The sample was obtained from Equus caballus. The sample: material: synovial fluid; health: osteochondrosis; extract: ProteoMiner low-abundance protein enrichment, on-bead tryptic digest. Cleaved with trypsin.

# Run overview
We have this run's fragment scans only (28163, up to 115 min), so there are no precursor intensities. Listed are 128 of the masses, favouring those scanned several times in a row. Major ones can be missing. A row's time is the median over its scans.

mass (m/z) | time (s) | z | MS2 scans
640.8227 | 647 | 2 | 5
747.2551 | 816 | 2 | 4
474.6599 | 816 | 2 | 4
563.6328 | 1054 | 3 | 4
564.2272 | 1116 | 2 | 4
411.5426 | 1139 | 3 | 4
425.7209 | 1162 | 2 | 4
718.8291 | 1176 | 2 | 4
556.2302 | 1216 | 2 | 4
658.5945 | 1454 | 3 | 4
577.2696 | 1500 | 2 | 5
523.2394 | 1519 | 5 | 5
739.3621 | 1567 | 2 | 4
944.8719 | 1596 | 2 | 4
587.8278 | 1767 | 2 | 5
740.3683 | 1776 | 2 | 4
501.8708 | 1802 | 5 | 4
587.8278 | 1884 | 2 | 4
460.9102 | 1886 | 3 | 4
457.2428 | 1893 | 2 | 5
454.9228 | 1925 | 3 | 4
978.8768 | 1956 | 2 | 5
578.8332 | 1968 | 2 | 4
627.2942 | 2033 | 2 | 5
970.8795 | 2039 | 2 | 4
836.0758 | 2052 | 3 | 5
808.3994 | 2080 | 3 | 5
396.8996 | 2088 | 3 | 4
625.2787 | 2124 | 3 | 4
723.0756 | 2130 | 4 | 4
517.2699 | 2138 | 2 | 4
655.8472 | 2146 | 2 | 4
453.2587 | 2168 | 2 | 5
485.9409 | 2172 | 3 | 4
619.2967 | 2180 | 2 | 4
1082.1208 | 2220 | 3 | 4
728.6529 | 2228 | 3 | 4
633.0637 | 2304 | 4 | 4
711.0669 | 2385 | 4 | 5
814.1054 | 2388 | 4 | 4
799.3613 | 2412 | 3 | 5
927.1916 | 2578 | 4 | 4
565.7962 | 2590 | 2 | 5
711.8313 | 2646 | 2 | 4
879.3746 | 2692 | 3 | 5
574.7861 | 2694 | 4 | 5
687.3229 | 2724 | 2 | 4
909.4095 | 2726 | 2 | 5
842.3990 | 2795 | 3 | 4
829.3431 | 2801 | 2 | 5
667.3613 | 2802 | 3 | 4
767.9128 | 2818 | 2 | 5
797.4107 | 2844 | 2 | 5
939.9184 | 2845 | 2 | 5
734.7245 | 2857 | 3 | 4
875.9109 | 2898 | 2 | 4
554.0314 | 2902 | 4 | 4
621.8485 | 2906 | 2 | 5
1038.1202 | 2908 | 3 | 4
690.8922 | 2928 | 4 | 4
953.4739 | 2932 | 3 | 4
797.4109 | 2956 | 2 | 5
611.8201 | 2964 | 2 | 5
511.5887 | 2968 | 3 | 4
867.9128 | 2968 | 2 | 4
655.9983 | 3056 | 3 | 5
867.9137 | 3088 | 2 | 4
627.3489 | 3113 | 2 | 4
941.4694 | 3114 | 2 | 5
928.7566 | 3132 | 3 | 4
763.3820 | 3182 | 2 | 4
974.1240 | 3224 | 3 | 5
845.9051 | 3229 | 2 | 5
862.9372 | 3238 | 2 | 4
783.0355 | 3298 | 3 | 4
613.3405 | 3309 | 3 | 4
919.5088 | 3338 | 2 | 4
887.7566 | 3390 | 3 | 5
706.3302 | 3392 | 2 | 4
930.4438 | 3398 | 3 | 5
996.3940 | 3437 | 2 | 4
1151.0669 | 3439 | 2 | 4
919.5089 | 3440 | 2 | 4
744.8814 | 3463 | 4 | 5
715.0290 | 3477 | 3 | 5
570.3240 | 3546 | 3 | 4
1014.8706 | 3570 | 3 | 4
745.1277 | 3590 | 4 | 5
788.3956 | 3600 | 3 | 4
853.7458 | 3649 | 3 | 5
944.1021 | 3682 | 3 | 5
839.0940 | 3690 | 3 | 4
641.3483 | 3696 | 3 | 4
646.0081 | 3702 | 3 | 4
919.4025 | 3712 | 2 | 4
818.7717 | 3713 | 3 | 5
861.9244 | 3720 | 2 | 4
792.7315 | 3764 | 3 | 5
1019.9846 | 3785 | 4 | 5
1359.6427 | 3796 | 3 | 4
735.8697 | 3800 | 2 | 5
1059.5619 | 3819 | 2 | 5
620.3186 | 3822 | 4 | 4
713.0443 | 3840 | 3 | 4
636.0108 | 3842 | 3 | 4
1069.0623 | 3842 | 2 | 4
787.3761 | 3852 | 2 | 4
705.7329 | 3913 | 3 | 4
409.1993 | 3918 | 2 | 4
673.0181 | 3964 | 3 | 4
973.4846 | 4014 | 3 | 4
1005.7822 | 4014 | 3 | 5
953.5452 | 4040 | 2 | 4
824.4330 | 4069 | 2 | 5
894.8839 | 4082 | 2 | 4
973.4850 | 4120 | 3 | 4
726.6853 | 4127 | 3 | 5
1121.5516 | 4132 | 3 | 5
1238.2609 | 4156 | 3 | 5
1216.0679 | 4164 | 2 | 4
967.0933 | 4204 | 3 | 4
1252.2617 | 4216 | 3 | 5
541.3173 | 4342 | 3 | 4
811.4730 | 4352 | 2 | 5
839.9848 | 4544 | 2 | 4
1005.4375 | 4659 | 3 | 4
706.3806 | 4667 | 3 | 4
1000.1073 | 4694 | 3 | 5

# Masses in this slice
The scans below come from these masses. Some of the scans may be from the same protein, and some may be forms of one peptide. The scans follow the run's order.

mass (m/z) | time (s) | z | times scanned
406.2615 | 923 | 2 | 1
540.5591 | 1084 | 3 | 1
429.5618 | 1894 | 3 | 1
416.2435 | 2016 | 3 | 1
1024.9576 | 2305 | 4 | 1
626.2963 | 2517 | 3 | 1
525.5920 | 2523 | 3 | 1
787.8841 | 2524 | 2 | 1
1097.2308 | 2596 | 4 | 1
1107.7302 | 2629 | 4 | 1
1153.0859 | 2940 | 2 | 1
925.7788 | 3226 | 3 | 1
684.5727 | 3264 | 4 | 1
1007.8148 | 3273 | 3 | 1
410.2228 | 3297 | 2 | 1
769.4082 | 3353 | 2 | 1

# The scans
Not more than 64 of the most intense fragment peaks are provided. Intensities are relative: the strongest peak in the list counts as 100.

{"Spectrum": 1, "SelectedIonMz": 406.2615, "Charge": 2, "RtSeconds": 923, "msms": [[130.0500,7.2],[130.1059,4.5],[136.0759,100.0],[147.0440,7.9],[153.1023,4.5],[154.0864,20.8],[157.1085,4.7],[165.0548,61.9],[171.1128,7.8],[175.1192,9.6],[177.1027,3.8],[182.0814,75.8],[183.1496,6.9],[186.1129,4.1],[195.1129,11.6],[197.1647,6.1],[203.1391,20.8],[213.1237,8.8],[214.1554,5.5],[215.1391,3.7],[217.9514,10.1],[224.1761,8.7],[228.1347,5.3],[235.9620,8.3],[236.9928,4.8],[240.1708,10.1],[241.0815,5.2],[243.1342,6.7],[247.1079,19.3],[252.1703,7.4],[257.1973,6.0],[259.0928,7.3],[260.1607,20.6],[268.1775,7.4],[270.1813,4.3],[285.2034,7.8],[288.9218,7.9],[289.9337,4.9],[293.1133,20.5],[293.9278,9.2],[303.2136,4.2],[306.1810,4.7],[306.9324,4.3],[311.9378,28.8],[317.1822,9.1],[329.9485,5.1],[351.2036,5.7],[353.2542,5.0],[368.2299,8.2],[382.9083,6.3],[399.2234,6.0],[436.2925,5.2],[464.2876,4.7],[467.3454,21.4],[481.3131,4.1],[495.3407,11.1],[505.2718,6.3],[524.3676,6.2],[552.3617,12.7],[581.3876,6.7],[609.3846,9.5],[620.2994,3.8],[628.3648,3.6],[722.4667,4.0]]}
Top hit: RKNIPLA - strong
From: Solute carrier family 10 member 5 (SLC10A5, F6PK40)
Peak annotations: 203.1391 (y2), 268.1775 (b2-NH3), 285.2034 (b2), 581.3876 (a5), 609.3846 (b5), 722.4667 (b6)

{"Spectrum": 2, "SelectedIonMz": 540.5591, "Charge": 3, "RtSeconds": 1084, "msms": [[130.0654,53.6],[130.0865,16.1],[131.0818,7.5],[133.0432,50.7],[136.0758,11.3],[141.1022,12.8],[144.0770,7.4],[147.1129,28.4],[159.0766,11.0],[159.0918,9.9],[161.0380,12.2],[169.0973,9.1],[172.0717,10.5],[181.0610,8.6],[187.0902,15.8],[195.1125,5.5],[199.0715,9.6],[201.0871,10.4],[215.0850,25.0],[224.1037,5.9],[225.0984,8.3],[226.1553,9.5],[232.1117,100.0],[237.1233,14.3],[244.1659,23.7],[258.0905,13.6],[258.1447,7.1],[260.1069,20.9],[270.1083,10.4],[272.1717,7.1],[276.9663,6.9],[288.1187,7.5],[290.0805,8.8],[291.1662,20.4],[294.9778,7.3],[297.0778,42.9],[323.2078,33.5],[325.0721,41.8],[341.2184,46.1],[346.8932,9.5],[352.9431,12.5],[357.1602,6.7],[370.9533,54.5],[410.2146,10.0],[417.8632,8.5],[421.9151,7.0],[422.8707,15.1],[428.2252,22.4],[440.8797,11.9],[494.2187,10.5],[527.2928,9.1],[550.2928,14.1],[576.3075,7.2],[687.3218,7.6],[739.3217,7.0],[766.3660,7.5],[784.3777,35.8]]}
Top hit: C[Carbamidomethyl]VESAEC[Carbamidomethyl]PC[Carbamidomethyl]VHSGK - very strong
From: von Willebrand factor (VWF, A0A9L0R734)
Peak annotations: 130.0865 (y1-NH3), 133.0432 (a1), 147.1129 (y1), 232.1117 (a2), 260.1069 (b2), 270.1083 (internal-ESA-H2O), 288.1187 (internal-ESA), 291.1662 (y3), 357.1602 (internal-PC[Carbamidomethyl]V), 410.2146 (y4-H2O), 428.2252 (y4), 494.2187 (internal-PC[Carbamidomethyl]VH), 527.2928 (y5), 687.3218 (y6), 766.3660 (y7-H2O), 784.3777 (y7)

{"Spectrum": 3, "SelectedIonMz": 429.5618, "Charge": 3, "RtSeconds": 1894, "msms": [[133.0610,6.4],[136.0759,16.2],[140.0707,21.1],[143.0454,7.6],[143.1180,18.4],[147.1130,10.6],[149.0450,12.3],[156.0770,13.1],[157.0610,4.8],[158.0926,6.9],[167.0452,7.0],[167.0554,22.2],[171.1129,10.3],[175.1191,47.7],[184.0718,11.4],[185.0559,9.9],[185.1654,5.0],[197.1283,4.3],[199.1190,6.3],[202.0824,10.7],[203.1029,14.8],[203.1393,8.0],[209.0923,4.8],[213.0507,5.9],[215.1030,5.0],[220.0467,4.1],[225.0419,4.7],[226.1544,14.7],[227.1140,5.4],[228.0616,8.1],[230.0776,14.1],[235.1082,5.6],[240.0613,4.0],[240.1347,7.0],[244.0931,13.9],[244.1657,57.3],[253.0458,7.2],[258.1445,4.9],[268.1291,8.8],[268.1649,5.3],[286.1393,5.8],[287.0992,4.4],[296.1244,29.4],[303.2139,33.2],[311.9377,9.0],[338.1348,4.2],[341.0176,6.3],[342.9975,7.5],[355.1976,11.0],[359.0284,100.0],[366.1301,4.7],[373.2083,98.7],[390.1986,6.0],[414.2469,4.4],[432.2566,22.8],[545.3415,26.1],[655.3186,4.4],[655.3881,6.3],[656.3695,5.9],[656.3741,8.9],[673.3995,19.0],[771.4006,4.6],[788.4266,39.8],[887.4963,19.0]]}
Top hit: NDGLVDQLEKR - very strong
From: Serpin family D member 1 (SERPIND1, F7BM31)
Peak annotations: 158.0926 (y1-NH3), 175.1191 (y1), 202.0824 (a2), 213.0507 (b2-NH3), 230.0776 (b2), 286.1393 (internal-DGL), 287.0992 (b3), 303.2139 (y2), 414.2469 (y3-H2O), 432.2566 (y3), 545.3415 (y4), 655.3881 (y5-H2O), 656.3741 (y5-NH3), 673.3995 (y5), 771.4006 (y6-NH3), 788.4266 (y6), 887.4963 (y7)

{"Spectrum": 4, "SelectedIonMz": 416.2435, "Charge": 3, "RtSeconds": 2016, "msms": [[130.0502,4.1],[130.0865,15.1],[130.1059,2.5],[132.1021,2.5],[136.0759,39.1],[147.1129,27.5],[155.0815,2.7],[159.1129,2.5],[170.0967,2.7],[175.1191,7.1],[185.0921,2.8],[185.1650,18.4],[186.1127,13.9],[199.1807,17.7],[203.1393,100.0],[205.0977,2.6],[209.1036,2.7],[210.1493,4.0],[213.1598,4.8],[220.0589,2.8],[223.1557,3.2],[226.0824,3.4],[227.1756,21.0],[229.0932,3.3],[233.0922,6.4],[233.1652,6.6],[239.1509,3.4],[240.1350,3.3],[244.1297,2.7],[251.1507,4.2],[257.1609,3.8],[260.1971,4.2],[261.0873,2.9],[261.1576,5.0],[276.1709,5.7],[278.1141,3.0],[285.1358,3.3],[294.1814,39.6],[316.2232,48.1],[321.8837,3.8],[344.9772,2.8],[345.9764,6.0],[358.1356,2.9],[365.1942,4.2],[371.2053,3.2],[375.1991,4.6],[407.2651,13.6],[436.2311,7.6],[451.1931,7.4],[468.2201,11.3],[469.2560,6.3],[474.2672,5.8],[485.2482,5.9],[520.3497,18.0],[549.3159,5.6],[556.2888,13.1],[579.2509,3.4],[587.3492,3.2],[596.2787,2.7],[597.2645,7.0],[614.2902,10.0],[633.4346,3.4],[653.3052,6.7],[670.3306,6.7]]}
Top hit: KQNNEILLFK - very strong
From: Pentraxin family member (CRP, F6PZG1)
Peak annotations: 130.0865 (y1-NH3), 147.1129 (y1), 239.1509 (b2-H2O), 240.1350 (b2-NH3), 257.1609 (b2), 276.1709 (y2-H2O), 294.1814 (y2), 358.1356 (internal-NNE), 371.2053 (b3), 407.2651 (y3), 468.2201 (b4-NH3), 485.2482 (b4), 520.3497 (y4), 596.2787 (b5-H2O), 597.2645 (b5-NH3), 614.2902 (b5), 633.4346 (y5)
Probable co-eluting peptide: NLHALILVNNK/3 at m/z 416.92, with 261.1576 (y2), 365.1942 (b3), 375.1991 (y3), 436.2311 (b4), 474.2672 (y4), 549.3159 (b5), 587.3492 (y5)

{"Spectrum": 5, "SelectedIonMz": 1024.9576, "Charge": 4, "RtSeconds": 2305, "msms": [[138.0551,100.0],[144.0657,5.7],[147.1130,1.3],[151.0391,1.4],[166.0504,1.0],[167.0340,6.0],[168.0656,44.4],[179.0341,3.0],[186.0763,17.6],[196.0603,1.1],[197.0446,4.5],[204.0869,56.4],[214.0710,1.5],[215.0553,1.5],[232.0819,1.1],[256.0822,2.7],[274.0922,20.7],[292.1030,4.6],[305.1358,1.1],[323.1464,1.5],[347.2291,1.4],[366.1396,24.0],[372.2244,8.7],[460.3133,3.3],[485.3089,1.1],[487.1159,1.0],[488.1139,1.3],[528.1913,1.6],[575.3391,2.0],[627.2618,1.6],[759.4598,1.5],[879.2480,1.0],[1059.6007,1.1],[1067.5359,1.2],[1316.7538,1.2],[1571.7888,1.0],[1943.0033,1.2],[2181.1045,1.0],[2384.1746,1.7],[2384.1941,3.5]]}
Top hit: NAHGEEKEN[Glycan:HexNAc4Hex5NeuAc1]LTAQALDLSLK selected as M+2 - strong
From: Inter-alpha-trypsin inhibitor heavy chain H3 (ITIH3, F7AE68)
Peak annotations: 138.0551 (HexNAc fragment oxonium), 144.0657 (HexNAc fragment oxonium), 147.1130 (y1), 168.0656 (HexNAc-2H2O oxonium), 186.0763 (HexNAc-H2O oxonium), 204.0869 (HexNAc oxonium), 274.0922 (NeuAc-H2O oxonium), 292.1030 (NeuAc oxonium), 305.1358 (b3-H2O), 323.1464 (b3), 347.2291 (y3), 366.1396 (HexHexNAc oxonium), 460.3133 (y4), 528.1913 (Hex2HexNAc oxonium), 575.3391 (y5), 759.4598 (y7), 1059.6007 (y10), 2181.1045 (Y0), 2384.1941 (Y1)

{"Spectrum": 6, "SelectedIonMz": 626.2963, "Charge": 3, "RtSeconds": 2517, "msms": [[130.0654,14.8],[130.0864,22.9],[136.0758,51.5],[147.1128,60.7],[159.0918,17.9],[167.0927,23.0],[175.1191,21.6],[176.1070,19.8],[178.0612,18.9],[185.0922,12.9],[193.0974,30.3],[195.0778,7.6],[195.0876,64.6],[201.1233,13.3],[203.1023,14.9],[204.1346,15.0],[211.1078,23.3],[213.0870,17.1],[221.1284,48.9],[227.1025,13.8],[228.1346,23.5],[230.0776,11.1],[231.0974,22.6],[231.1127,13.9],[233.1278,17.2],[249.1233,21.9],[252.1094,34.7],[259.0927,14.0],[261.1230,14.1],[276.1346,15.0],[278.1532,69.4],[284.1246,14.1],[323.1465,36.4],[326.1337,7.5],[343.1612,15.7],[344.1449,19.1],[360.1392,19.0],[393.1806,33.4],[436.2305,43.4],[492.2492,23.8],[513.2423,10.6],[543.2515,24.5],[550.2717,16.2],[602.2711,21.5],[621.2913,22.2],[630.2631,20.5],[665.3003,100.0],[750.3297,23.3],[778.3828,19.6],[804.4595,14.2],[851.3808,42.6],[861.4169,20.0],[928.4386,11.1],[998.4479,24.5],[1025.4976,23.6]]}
Top hit: GHGAINDLTFTEEVDMK - very strong
From: Inter-alpha-trypsin inhibitor heavy chain H3 (ITIH3, F7AE68)
Peak annotations: 130.0864 (y1-NH3), 147.1128 (y1), 167.0927 (a2), 195.0876 (b2), 203.1023 (internal-TE-CO), 213.0870 (internal-TE-H2O), 221.1284 (internal-TF-CO), 228.1346 (internal-IN), 230.0776 (internal-ND), 231.0974 (internal-TE), 231.1127 (internal-TF-H2O), 249.1233 (internal-TF), 252.1094 (b3), 259.0927 (internal-EE), 278.1532 (y2), 323.1465 (b4), 326.1337 (internal-EVD-H2O), 343.1612 (internal-IND), 344.1449 (internal-EVD), 360.1392 (internal-TEE), 393.1806 (y3), 436.2305 (b5), 492.2492 (y4), 550.2717 (b6), 621.2913 (y5), 665.3003 (b7), 750.3297 (y6), 778.3828 (b8), 851.3808 (y7), 861.4169 (b9-H2O), 998.4479 (y8)

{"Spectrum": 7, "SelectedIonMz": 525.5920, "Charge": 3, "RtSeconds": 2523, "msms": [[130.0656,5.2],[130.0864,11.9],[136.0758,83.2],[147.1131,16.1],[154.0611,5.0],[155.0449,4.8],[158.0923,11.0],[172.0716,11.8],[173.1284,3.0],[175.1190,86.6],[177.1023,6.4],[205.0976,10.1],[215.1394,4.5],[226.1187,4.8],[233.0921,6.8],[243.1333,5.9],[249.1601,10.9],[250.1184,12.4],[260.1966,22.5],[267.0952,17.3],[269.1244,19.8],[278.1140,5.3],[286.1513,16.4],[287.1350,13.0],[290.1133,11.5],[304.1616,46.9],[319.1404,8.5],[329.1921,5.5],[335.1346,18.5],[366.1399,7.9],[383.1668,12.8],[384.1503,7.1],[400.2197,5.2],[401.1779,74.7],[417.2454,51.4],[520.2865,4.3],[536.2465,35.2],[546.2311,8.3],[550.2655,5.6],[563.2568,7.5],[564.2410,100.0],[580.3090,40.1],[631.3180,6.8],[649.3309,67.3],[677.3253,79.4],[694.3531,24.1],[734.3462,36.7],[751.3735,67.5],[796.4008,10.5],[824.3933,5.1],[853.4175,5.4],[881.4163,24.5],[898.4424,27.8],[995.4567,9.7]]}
Top hit: ERDYIFGNYIER - very strong
From: Inter-alpha-trypsin inhibitor heavy chain H3 (ITIH3, F7AE68)
Peak annotations: 136.0758 (imm(Y)), 158.0923 (y1-NH3), 172.0716 (internal-GN), 175.1190 (y1), 177.1023 (internal-FG-CO), 205.0976 (internal-FG), 215.1394 (internal-IE-CO), 243.1333 (internal-IE), 250.1184 (internal-NY-CO), 269.1244 (b2-NH3), 278.1140 (internal-NY), 286.1513 (b2), 287.1350 (y2-NH3), 304.1616 (y2), 319.1404 (internal-FGN), 335.1346 (internal-GNY), 383.1668 (b3-H2O), 384.1503 (b3-NH3), 400.2197 (y3-NH3), 401.1779 (b3), 417.2454 (y3), 536.2465 (a4), 546.2311 (b4-H2O), 564.2410 (b4), 580.3090 (y4), 649.3309 (a5), 677.3253 (b5), 694.3531 (y5), 734.3462 (y6-NH3), 751.3735 (y6), 796.4008 (a6), 824.3933 (b6), 853.4175 (a7), 881.4163 (b7), 898.4424 (y7), 995.4567 (b8)

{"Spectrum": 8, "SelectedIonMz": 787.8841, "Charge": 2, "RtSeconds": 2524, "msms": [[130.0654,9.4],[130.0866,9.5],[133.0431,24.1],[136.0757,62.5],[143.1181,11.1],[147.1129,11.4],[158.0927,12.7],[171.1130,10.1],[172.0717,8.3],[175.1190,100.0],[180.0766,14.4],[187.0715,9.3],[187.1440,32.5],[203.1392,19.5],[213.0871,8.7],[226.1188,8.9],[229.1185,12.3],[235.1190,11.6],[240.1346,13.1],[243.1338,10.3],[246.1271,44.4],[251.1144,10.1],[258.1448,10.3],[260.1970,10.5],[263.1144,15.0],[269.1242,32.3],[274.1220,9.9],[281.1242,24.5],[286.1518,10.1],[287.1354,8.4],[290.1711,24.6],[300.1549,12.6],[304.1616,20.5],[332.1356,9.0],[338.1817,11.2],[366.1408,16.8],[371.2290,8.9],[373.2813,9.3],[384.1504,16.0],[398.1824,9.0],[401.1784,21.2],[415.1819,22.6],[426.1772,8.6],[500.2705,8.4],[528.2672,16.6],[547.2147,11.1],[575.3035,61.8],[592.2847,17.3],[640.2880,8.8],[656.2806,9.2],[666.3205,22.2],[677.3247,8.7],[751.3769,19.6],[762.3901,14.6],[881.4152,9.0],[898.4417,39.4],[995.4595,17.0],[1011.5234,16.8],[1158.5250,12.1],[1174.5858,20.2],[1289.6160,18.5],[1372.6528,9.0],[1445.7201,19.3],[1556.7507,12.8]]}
The same neutral mass as scan 7, at another charge and at about the same time. Recurring here: scan 7's b3, b5, b7, b8, y1, y2, y6 and y7.
Top hit: ERDYIFGNYIER - very strong
From: Inter-alpha-trypsin inhibitor heavy chain H3 (ITIH3, F7AE68)
Peak annotations: 136.0757 (imm(Y)), 158.0927 (y1-NH3), 172.0717 (internal-GN), 175.1190 (y1), 243.1338 (internal-IE), 269.1242 (b2-NH3), 286.1518 (b2), 287.1354 (y2-NH3), 304.1616 (y2), 384.1504 (b3-NH3), 401.1784 (b3), 547.2147 (b4-NH3), 677.3247 (b5), 751.3769 (y6), 881.4152 (b7), 898.4417 (y7), 995.4595 (b8), 1011.5234 (y8), 1158.5250 (b9), 1174.5858 (y9), 1289.6160 (y10), 1445.7201 (y11)

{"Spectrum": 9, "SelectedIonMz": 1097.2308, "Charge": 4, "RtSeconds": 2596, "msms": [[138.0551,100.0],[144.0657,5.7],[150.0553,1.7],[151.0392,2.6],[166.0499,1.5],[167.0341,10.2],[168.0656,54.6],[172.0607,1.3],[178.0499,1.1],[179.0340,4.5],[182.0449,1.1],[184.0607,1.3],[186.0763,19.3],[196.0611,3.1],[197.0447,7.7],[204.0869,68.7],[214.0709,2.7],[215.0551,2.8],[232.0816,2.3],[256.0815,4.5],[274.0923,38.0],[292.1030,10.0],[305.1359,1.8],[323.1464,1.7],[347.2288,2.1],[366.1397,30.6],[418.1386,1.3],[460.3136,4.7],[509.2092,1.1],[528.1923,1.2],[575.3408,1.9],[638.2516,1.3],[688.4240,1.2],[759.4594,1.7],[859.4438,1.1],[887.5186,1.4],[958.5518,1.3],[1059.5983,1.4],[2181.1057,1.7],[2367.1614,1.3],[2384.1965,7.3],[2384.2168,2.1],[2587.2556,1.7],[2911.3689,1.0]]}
Top hit: NAHGEEKEN[Glycan:HexNAc4Hex5NeuAc2]LTAQALDLSLK - strong
From: Inter-alpha-trypsin inhibitor heavy chain H3 (ITIH3, F7AE68)
Peak annotations: 138.0551 (HexNAc fragment oxonium), 144.0657 (HexNAc fragment oxonium), 168.0656 (HexNAc-2H2O oxonium), 186.0763 (HexNAc-H2O oxonium), 204.0869 (HexNAc oxonium), 274.0923 (NeuAc-H2O oxonium), 292.1030 (NeuAc oxonium), 305.1359 (b3-H2O), 323.1464 (b3), 347.2288 (y3), 366.1397 (HexHexNAc oxonium), 460.3136 (y4), 509.2092 (b5), 528.1923 (Hex2HexNAc oxonium), 575.3408 (y5), 638.2516 (b6), 688.4240 (y6), 759.4594 (y7), 887.5186 (y8), 958.5518 (y9), 1059.5983 (y10), 2181.1057 (Y0), 2384.1965 (Y1), 2587.2556 (Y2), 2911.3689 (Y4)

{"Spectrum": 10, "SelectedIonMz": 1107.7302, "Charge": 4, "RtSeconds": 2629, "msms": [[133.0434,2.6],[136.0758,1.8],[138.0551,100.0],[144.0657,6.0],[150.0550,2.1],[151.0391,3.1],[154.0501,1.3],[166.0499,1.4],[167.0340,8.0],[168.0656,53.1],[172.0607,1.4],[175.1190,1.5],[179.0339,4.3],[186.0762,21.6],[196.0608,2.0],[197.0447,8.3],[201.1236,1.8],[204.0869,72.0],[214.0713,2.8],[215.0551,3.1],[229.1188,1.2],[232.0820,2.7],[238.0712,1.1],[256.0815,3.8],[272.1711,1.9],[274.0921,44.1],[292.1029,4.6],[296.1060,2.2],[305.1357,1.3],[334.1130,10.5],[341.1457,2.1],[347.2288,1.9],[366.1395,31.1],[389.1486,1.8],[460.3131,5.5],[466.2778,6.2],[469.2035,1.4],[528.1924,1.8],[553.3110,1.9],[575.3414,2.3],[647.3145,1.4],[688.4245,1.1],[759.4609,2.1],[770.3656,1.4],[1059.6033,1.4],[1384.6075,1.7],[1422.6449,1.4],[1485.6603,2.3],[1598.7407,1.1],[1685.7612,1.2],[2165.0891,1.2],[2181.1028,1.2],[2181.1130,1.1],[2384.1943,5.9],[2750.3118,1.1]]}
Top hit: NAHGEEKEN[Glycan:HexNAc5Hex4NeuAc2]LTAQALDLSLK selected as M+1 - strong
From: Inter-alpha-trypsin inhibitor heavy chain H3 (ITIH3, F7AE68)
Peak annotations: 138.0551 (HexNAc fragment oxonium), 144.0657 (HexNAc fragment oxonium), 168.0656 (HexNAc-2H2O oxonium), 186.0762 (HexNAc-H2O oxonium), 201.1236 (internal-LS), 204.0869 (HexNAc oxonium), 229.1188 (internal-LD), 274.0921 (NeuAc-H2O oxonium), 292.1029 (NeuAc oxonium), 305.1357 (b3-H2O), 347.2288 (y3), 366.1395 (HexHexNAc oxonium), 460.3131 (y4), 528.1924 (Hex2HexNAc oxonium), 575.3414 (y5), 688.4245 (y6), 759.4609 (y7), 1059.6033 (y10), 2181.1130 (Y0), 2384.1943 (Y1)

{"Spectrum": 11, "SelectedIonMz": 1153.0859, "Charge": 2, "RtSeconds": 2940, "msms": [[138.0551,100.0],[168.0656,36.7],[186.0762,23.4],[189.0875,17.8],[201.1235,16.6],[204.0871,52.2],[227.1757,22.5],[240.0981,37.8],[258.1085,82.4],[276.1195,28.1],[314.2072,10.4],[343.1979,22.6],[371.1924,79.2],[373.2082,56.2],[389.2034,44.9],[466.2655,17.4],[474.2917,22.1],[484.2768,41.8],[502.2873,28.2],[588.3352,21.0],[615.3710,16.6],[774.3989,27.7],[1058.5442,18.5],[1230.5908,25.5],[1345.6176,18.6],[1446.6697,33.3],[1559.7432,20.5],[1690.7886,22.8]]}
Top hit: STSIIIMLTDGDANVGESKPEK - very strong
From: Inter-alpha-trypsin inhibitor heavy chain H3 (ITIH3, F7AE68)
Peak annotations: 189.0875 (b2), 201.1235 (internal-SI), 227.1757 (internal-II), 258.1085 (b3-H2O), 276.1195 (b3), 314.2072 (internal-SII), 371.1924 (b4-H2O), 373.2082 (y3), 389.2034 (b4), 474.2917 (a5), 484.2768 (b5-H2O), 502.2873 (b5), 588.3352 (y5), 615.3710 (b6), 774.3989 (y7), 1058.5442 (y10), 1230.5908 (y12), 1345.6176 (y13), 1446.6697 (y14), 1559.7432 (y15), 1690.7886 (y16)

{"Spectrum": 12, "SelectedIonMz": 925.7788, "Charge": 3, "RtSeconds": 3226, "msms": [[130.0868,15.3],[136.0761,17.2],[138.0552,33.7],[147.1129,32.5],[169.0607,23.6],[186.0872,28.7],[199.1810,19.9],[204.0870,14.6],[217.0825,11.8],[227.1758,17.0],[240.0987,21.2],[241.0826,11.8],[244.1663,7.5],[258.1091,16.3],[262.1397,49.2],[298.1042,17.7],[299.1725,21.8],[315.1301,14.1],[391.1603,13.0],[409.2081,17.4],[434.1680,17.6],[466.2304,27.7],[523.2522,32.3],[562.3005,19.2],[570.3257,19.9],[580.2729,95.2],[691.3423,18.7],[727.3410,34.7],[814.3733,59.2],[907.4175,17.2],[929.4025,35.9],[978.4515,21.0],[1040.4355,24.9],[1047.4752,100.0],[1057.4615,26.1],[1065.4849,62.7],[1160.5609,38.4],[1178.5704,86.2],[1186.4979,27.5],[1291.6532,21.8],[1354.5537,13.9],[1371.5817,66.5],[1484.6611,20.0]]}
Top hit: KGYNVETDASIILGQEQDSFGGGFDK - very strong
From: Pentraxin family member (CRP, F6PZG1)
Peak annotations: 130.0868 (y1-NH3), 136.0761 (imm(Y)), 147.1129 (y1), 186.0872 (internal-GQ), 199.1810 (internal-II-CO), 217.0825 (internal-TD), 227.1758 (internal-II), 240.0987 (internal-QE-H2O), 258.1091 (internal-QE), 262.1397 (y2), 299.1725 (internal-LGQ), 315.1301 (internal-GQE), 409.2081 (y3), 466.2304 (y4), 523.2522 (y5), 562.3005 (b5), 580.2729 (y6), 691.3423 (b6), 727.3410 (y7), 814.3733 (y8), 907.4175 (b8), 929.4025 (y9), 978.4515 (b9), 1040.4355 (y10-NH3), 1047.4752 (b10-H2O), 1057.4615 (y10), 1065.4849 (b10), 1160.5609 (b11-H2O), 1178.5704 (b11), 1186.4979 (y11), 1291.6532 (b12), 1354.5537 (y13-NH3), 1371.5817 (y13), 1484.6611 (y14)

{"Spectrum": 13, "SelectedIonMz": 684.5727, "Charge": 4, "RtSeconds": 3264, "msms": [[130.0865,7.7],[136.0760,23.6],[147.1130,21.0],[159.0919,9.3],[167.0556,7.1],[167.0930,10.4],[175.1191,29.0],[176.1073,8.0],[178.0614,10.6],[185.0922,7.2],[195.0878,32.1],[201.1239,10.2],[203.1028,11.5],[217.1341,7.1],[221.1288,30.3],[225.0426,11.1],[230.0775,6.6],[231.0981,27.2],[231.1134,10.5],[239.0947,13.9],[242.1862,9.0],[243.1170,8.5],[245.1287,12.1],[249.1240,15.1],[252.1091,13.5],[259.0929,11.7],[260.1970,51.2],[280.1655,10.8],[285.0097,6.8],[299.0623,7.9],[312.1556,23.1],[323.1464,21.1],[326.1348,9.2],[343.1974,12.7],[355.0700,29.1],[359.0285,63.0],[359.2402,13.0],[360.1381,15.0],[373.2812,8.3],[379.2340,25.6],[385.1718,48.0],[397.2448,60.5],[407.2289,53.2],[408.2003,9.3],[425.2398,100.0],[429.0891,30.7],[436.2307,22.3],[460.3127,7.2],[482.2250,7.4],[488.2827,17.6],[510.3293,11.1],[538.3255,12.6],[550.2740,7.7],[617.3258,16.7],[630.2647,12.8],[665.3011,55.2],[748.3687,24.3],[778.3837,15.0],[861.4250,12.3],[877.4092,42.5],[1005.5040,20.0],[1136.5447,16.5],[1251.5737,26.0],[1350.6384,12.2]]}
Compared with scan 6, the neutral mass is about 858.39 Da heavier. The peaks in common include that scan's b2, b3, b4, b5, b6, b7 and b8. Shifted by that mass: scan 6's y1 to 1005.5040 (y8 here), y2 to 1136.5447 (y9 here), y3 to 1251.5737 (y10 here), y4 to 1350.6384 (y11 here).
Top hit: GHGAINDLTFTEEVDMKEMEEALR - very strong
From: Inter-alpha-trypsin inhibitor heavy chain H3 (ITIH3, F7AE68)
Peak annotations: 167.0930 (a2), 175.1191 (y1), 195.0878 (b2), 252.1091 (b3), 323.1464 (b4), 359.2402 (y3), 360.1381 (internal-TEE), 436.2307 (b5), 488.2827 (y4), 550.2740 (b6), 617.3258 (y5), 665.3011 (b7), 748.3687 (y6), 778.3837 (b8), 861.4250 (b9-H2O), 877.4092 (y7), 1005.5040 (y8), 1136.5447 (y9), 1251.5737 (y10), 1350.6384 (y11)

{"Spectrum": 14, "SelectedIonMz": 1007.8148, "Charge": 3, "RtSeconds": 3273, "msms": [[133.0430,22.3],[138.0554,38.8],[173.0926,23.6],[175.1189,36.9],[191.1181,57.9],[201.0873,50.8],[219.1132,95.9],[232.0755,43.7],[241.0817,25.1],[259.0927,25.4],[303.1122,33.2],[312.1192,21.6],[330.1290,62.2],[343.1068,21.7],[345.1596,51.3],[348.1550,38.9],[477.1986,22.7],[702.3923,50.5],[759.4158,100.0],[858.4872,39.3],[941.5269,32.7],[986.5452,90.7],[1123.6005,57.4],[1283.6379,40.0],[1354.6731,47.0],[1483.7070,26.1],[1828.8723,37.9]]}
Top hit: FAEEAC[Carbamidomethyl]ALLTSPTFEAC[Carbamidomethyl]HGAVGPGPYLR - strong
From: von Willebrand factor (VWF, A0A9L0R734)
Peak annotations: 133.0430 (imm(C(cam))), 173.0926 (internal-AE-CO), 175.1189 (y1), 191.1181 (a2), 201.0873 (internal-AE), 219.1132 (b2), 232.0755 (internal-AC[Carbamidomethyl]), 241.0817 (internal-EE-H2O), 259.0927 (internal-EE), 303.1122 (internal-AC[Carbamidomethyl]A), 312.1192 (internal-AEE-H2O), 330.1290 (internal-AEE), 345.1596 (internal-C[Carbamidomethyl]AL), 348.1550 (b3), 477.1986 (b4), 702.3923 (y6), 759.4158 (y7), 858.4872 (y8), 986.5452 (y10), 1123.6005 (y11), 1283.6379 (y12), 1354.6731 (y13), 1483.7070 (y14), 1828.8723 (y17)

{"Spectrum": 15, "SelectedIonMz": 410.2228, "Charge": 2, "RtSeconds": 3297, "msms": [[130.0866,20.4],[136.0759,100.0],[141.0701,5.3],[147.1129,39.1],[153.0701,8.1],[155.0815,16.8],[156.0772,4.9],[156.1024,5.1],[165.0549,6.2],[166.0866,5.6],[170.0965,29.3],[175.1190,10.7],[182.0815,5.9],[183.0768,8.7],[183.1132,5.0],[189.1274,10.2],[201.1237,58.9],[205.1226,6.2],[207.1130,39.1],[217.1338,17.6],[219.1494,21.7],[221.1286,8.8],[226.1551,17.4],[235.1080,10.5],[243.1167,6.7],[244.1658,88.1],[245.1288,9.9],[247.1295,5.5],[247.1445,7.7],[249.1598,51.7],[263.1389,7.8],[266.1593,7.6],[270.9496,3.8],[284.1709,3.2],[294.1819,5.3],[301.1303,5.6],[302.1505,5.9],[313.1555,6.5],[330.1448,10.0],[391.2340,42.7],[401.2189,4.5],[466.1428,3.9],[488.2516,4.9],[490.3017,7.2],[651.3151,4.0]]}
Top hit: [Gln->pyro-Glu]-QAFVFPK - very strong
From: Pentraxin family member (CRP, F6PZG1)
Peak annotations: 130.0866 (y1-NH3), 147.1129 (y1), 155.0815 (a2), 183.0768 (b2), 226.1551 (y2-H2O), 244.1658 (y2), 302.1505 (a3), 330.1448 (b3), 391.2340 (y3), 401.2189 (prec-H2O(2+)), 490.3017 (y4)

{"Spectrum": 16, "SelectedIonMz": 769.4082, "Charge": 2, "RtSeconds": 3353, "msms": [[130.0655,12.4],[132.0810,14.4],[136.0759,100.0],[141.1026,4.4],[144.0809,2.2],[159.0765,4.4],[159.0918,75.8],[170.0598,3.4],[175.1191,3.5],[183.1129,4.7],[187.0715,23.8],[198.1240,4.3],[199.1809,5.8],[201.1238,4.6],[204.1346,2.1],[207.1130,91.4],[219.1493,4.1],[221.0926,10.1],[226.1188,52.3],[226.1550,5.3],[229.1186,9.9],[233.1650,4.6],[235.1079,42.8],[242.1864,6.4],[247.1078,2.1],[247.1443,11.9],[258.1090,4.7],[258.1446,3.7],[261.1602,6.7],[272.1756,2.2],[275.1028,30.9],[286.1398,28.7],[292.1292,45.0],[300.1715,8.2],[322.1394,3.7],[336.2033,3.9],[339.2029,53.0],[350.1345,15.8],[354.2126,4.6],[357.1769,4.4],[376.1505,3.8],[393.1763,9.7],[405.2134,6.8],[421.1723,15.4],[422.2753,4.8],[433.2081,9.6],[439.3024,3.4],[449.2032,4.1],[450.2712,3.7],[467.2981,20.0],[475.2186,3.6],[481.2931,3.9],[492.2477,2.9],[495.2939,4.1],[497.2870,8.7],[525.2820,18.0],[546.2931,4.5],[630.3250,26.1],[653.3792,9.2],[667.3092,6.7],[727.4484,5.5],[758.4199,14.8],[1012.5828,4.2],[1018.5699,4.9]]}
Top hit: AYGEVFIKPQLWS - very strong
From: Pentraxin family member (CRP, F6PZG1)
Peak annotations: 136.0759 (imm(Y)), 159.0765 (internal-GE-CO), 159.0918 (imm(W)), 187.0715 (internal-GE), 198.1240 (internal-PQ-CO), 201.1238 (internal-EV-CO), 207.1130 (a2), 219.1493 (internal-VF-CO), 221.0926 (internal-YG), 226.1188 (internal-PQ), 226.1550 (internal-KP), 229.1186 (internal-EV), 233.1650 (internal-FI-CO), 235.1079 (b2), 242.1864 (internal-IK), 247.1443 (internal-VF), 261.1602 (internal-FI), 272.1756 (internal-LW-CO), 286.1398 (internal-GEV), 292.1292 (b3), 300.1715 (internal-LW), 339.2029 (internal-PQL), 350.1345 (internal-YGE), 354.2126 (internal-KPQ), 393.1763 (a4), 405.2134 (y3), 421.1723 (b4), 433.2081 (internal-GEVF), 449.2032 (internal-YGEV), 467.2981 (internal-IKPQ), 525.2820 (internal-PQLW), 630.3250 (y5), 667.3092 (b6), 758.4199 (y6), 1018.5699 (y8)

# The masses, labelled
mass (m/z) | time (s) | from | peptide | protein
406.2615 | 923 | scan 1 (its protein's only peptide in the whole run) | RKNIPLA | SLC10A5 (rests on one peptide)
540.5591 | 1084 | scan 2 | C[Carbamidomethyl]VESAEC[Carbamidomethyl]PC[Carbamidomethyl]VHSGK | VWF
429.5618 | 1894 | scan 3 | NDGLVDQLEKR | SERPIND1
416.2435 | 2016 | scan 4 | KQNNEILLFK | CRP
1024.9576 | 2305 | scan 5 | NAHGEEKEN[Glycan:HexNAc4Hex5NeuAc1]LTAQALDLSLK selected as M+2 | ITIH3
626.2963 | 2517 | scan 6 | GHGAINDLTFTEEVDMK | ITIH3
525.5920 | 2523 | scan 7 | ERDYIFGNYIER | ITIH3
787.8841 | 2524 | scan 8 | ERDYIFGNYIER | ITIH3
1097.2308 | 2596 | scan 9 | NAHGEEKEN[Glycan:HexNAc4Hex5NeuAc2]LTAQALDLSLK | ITIH3
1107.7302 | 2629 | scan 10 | NAHGEEKEN[Glycan:HexNAc5Hex4NeuAc2]LTAQALDLSLK selected as M+1 | ITIH3
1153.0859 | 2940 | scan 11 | STSIIIMLTDGDANVGESKPEK | ITIH3
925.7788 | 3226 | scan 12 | KGYNVETDASIILGQEQDSFGGGFDK | CRP
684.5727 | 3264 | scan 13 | GHGAINDLTFTEEVDMKEMEEALR | ITIH3
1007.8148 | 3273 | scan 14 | FAEEAC[Carbamidomethyl]ALLTSPTFEAC[Carbamidomethyl]HGAVGPGPYLR | VWF
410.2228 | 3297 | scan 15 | [Gln->pyro-Glu]-QAFVFPK | CRP
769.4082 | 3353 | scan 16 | AYGEVFIKPQLWS | CRP

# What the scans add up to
- Scans 2 and 14: 2 peptides of von Willebrand factor (VWF, A0A9L0R734). These scans cover residues 457-470 and 694-721 of its 2928 residues.
- Scans 4, 12, 15 and 16: 4 peptides of Pentraxin family member (CRP, F6PZG1). These scans cover residues 26-32, 75-84, 140-165 and 211-223 of its 223 residues.
- Scans 5, 6, 7, 8, 9, 10, 11 and 13: 5 peptides of Inter-alpha-trypsin inhibitor heavy chain H3 (ITIH3, F7AE68). These scans cover residues 379-400, 514-549 and 565-584 of its 884 residues.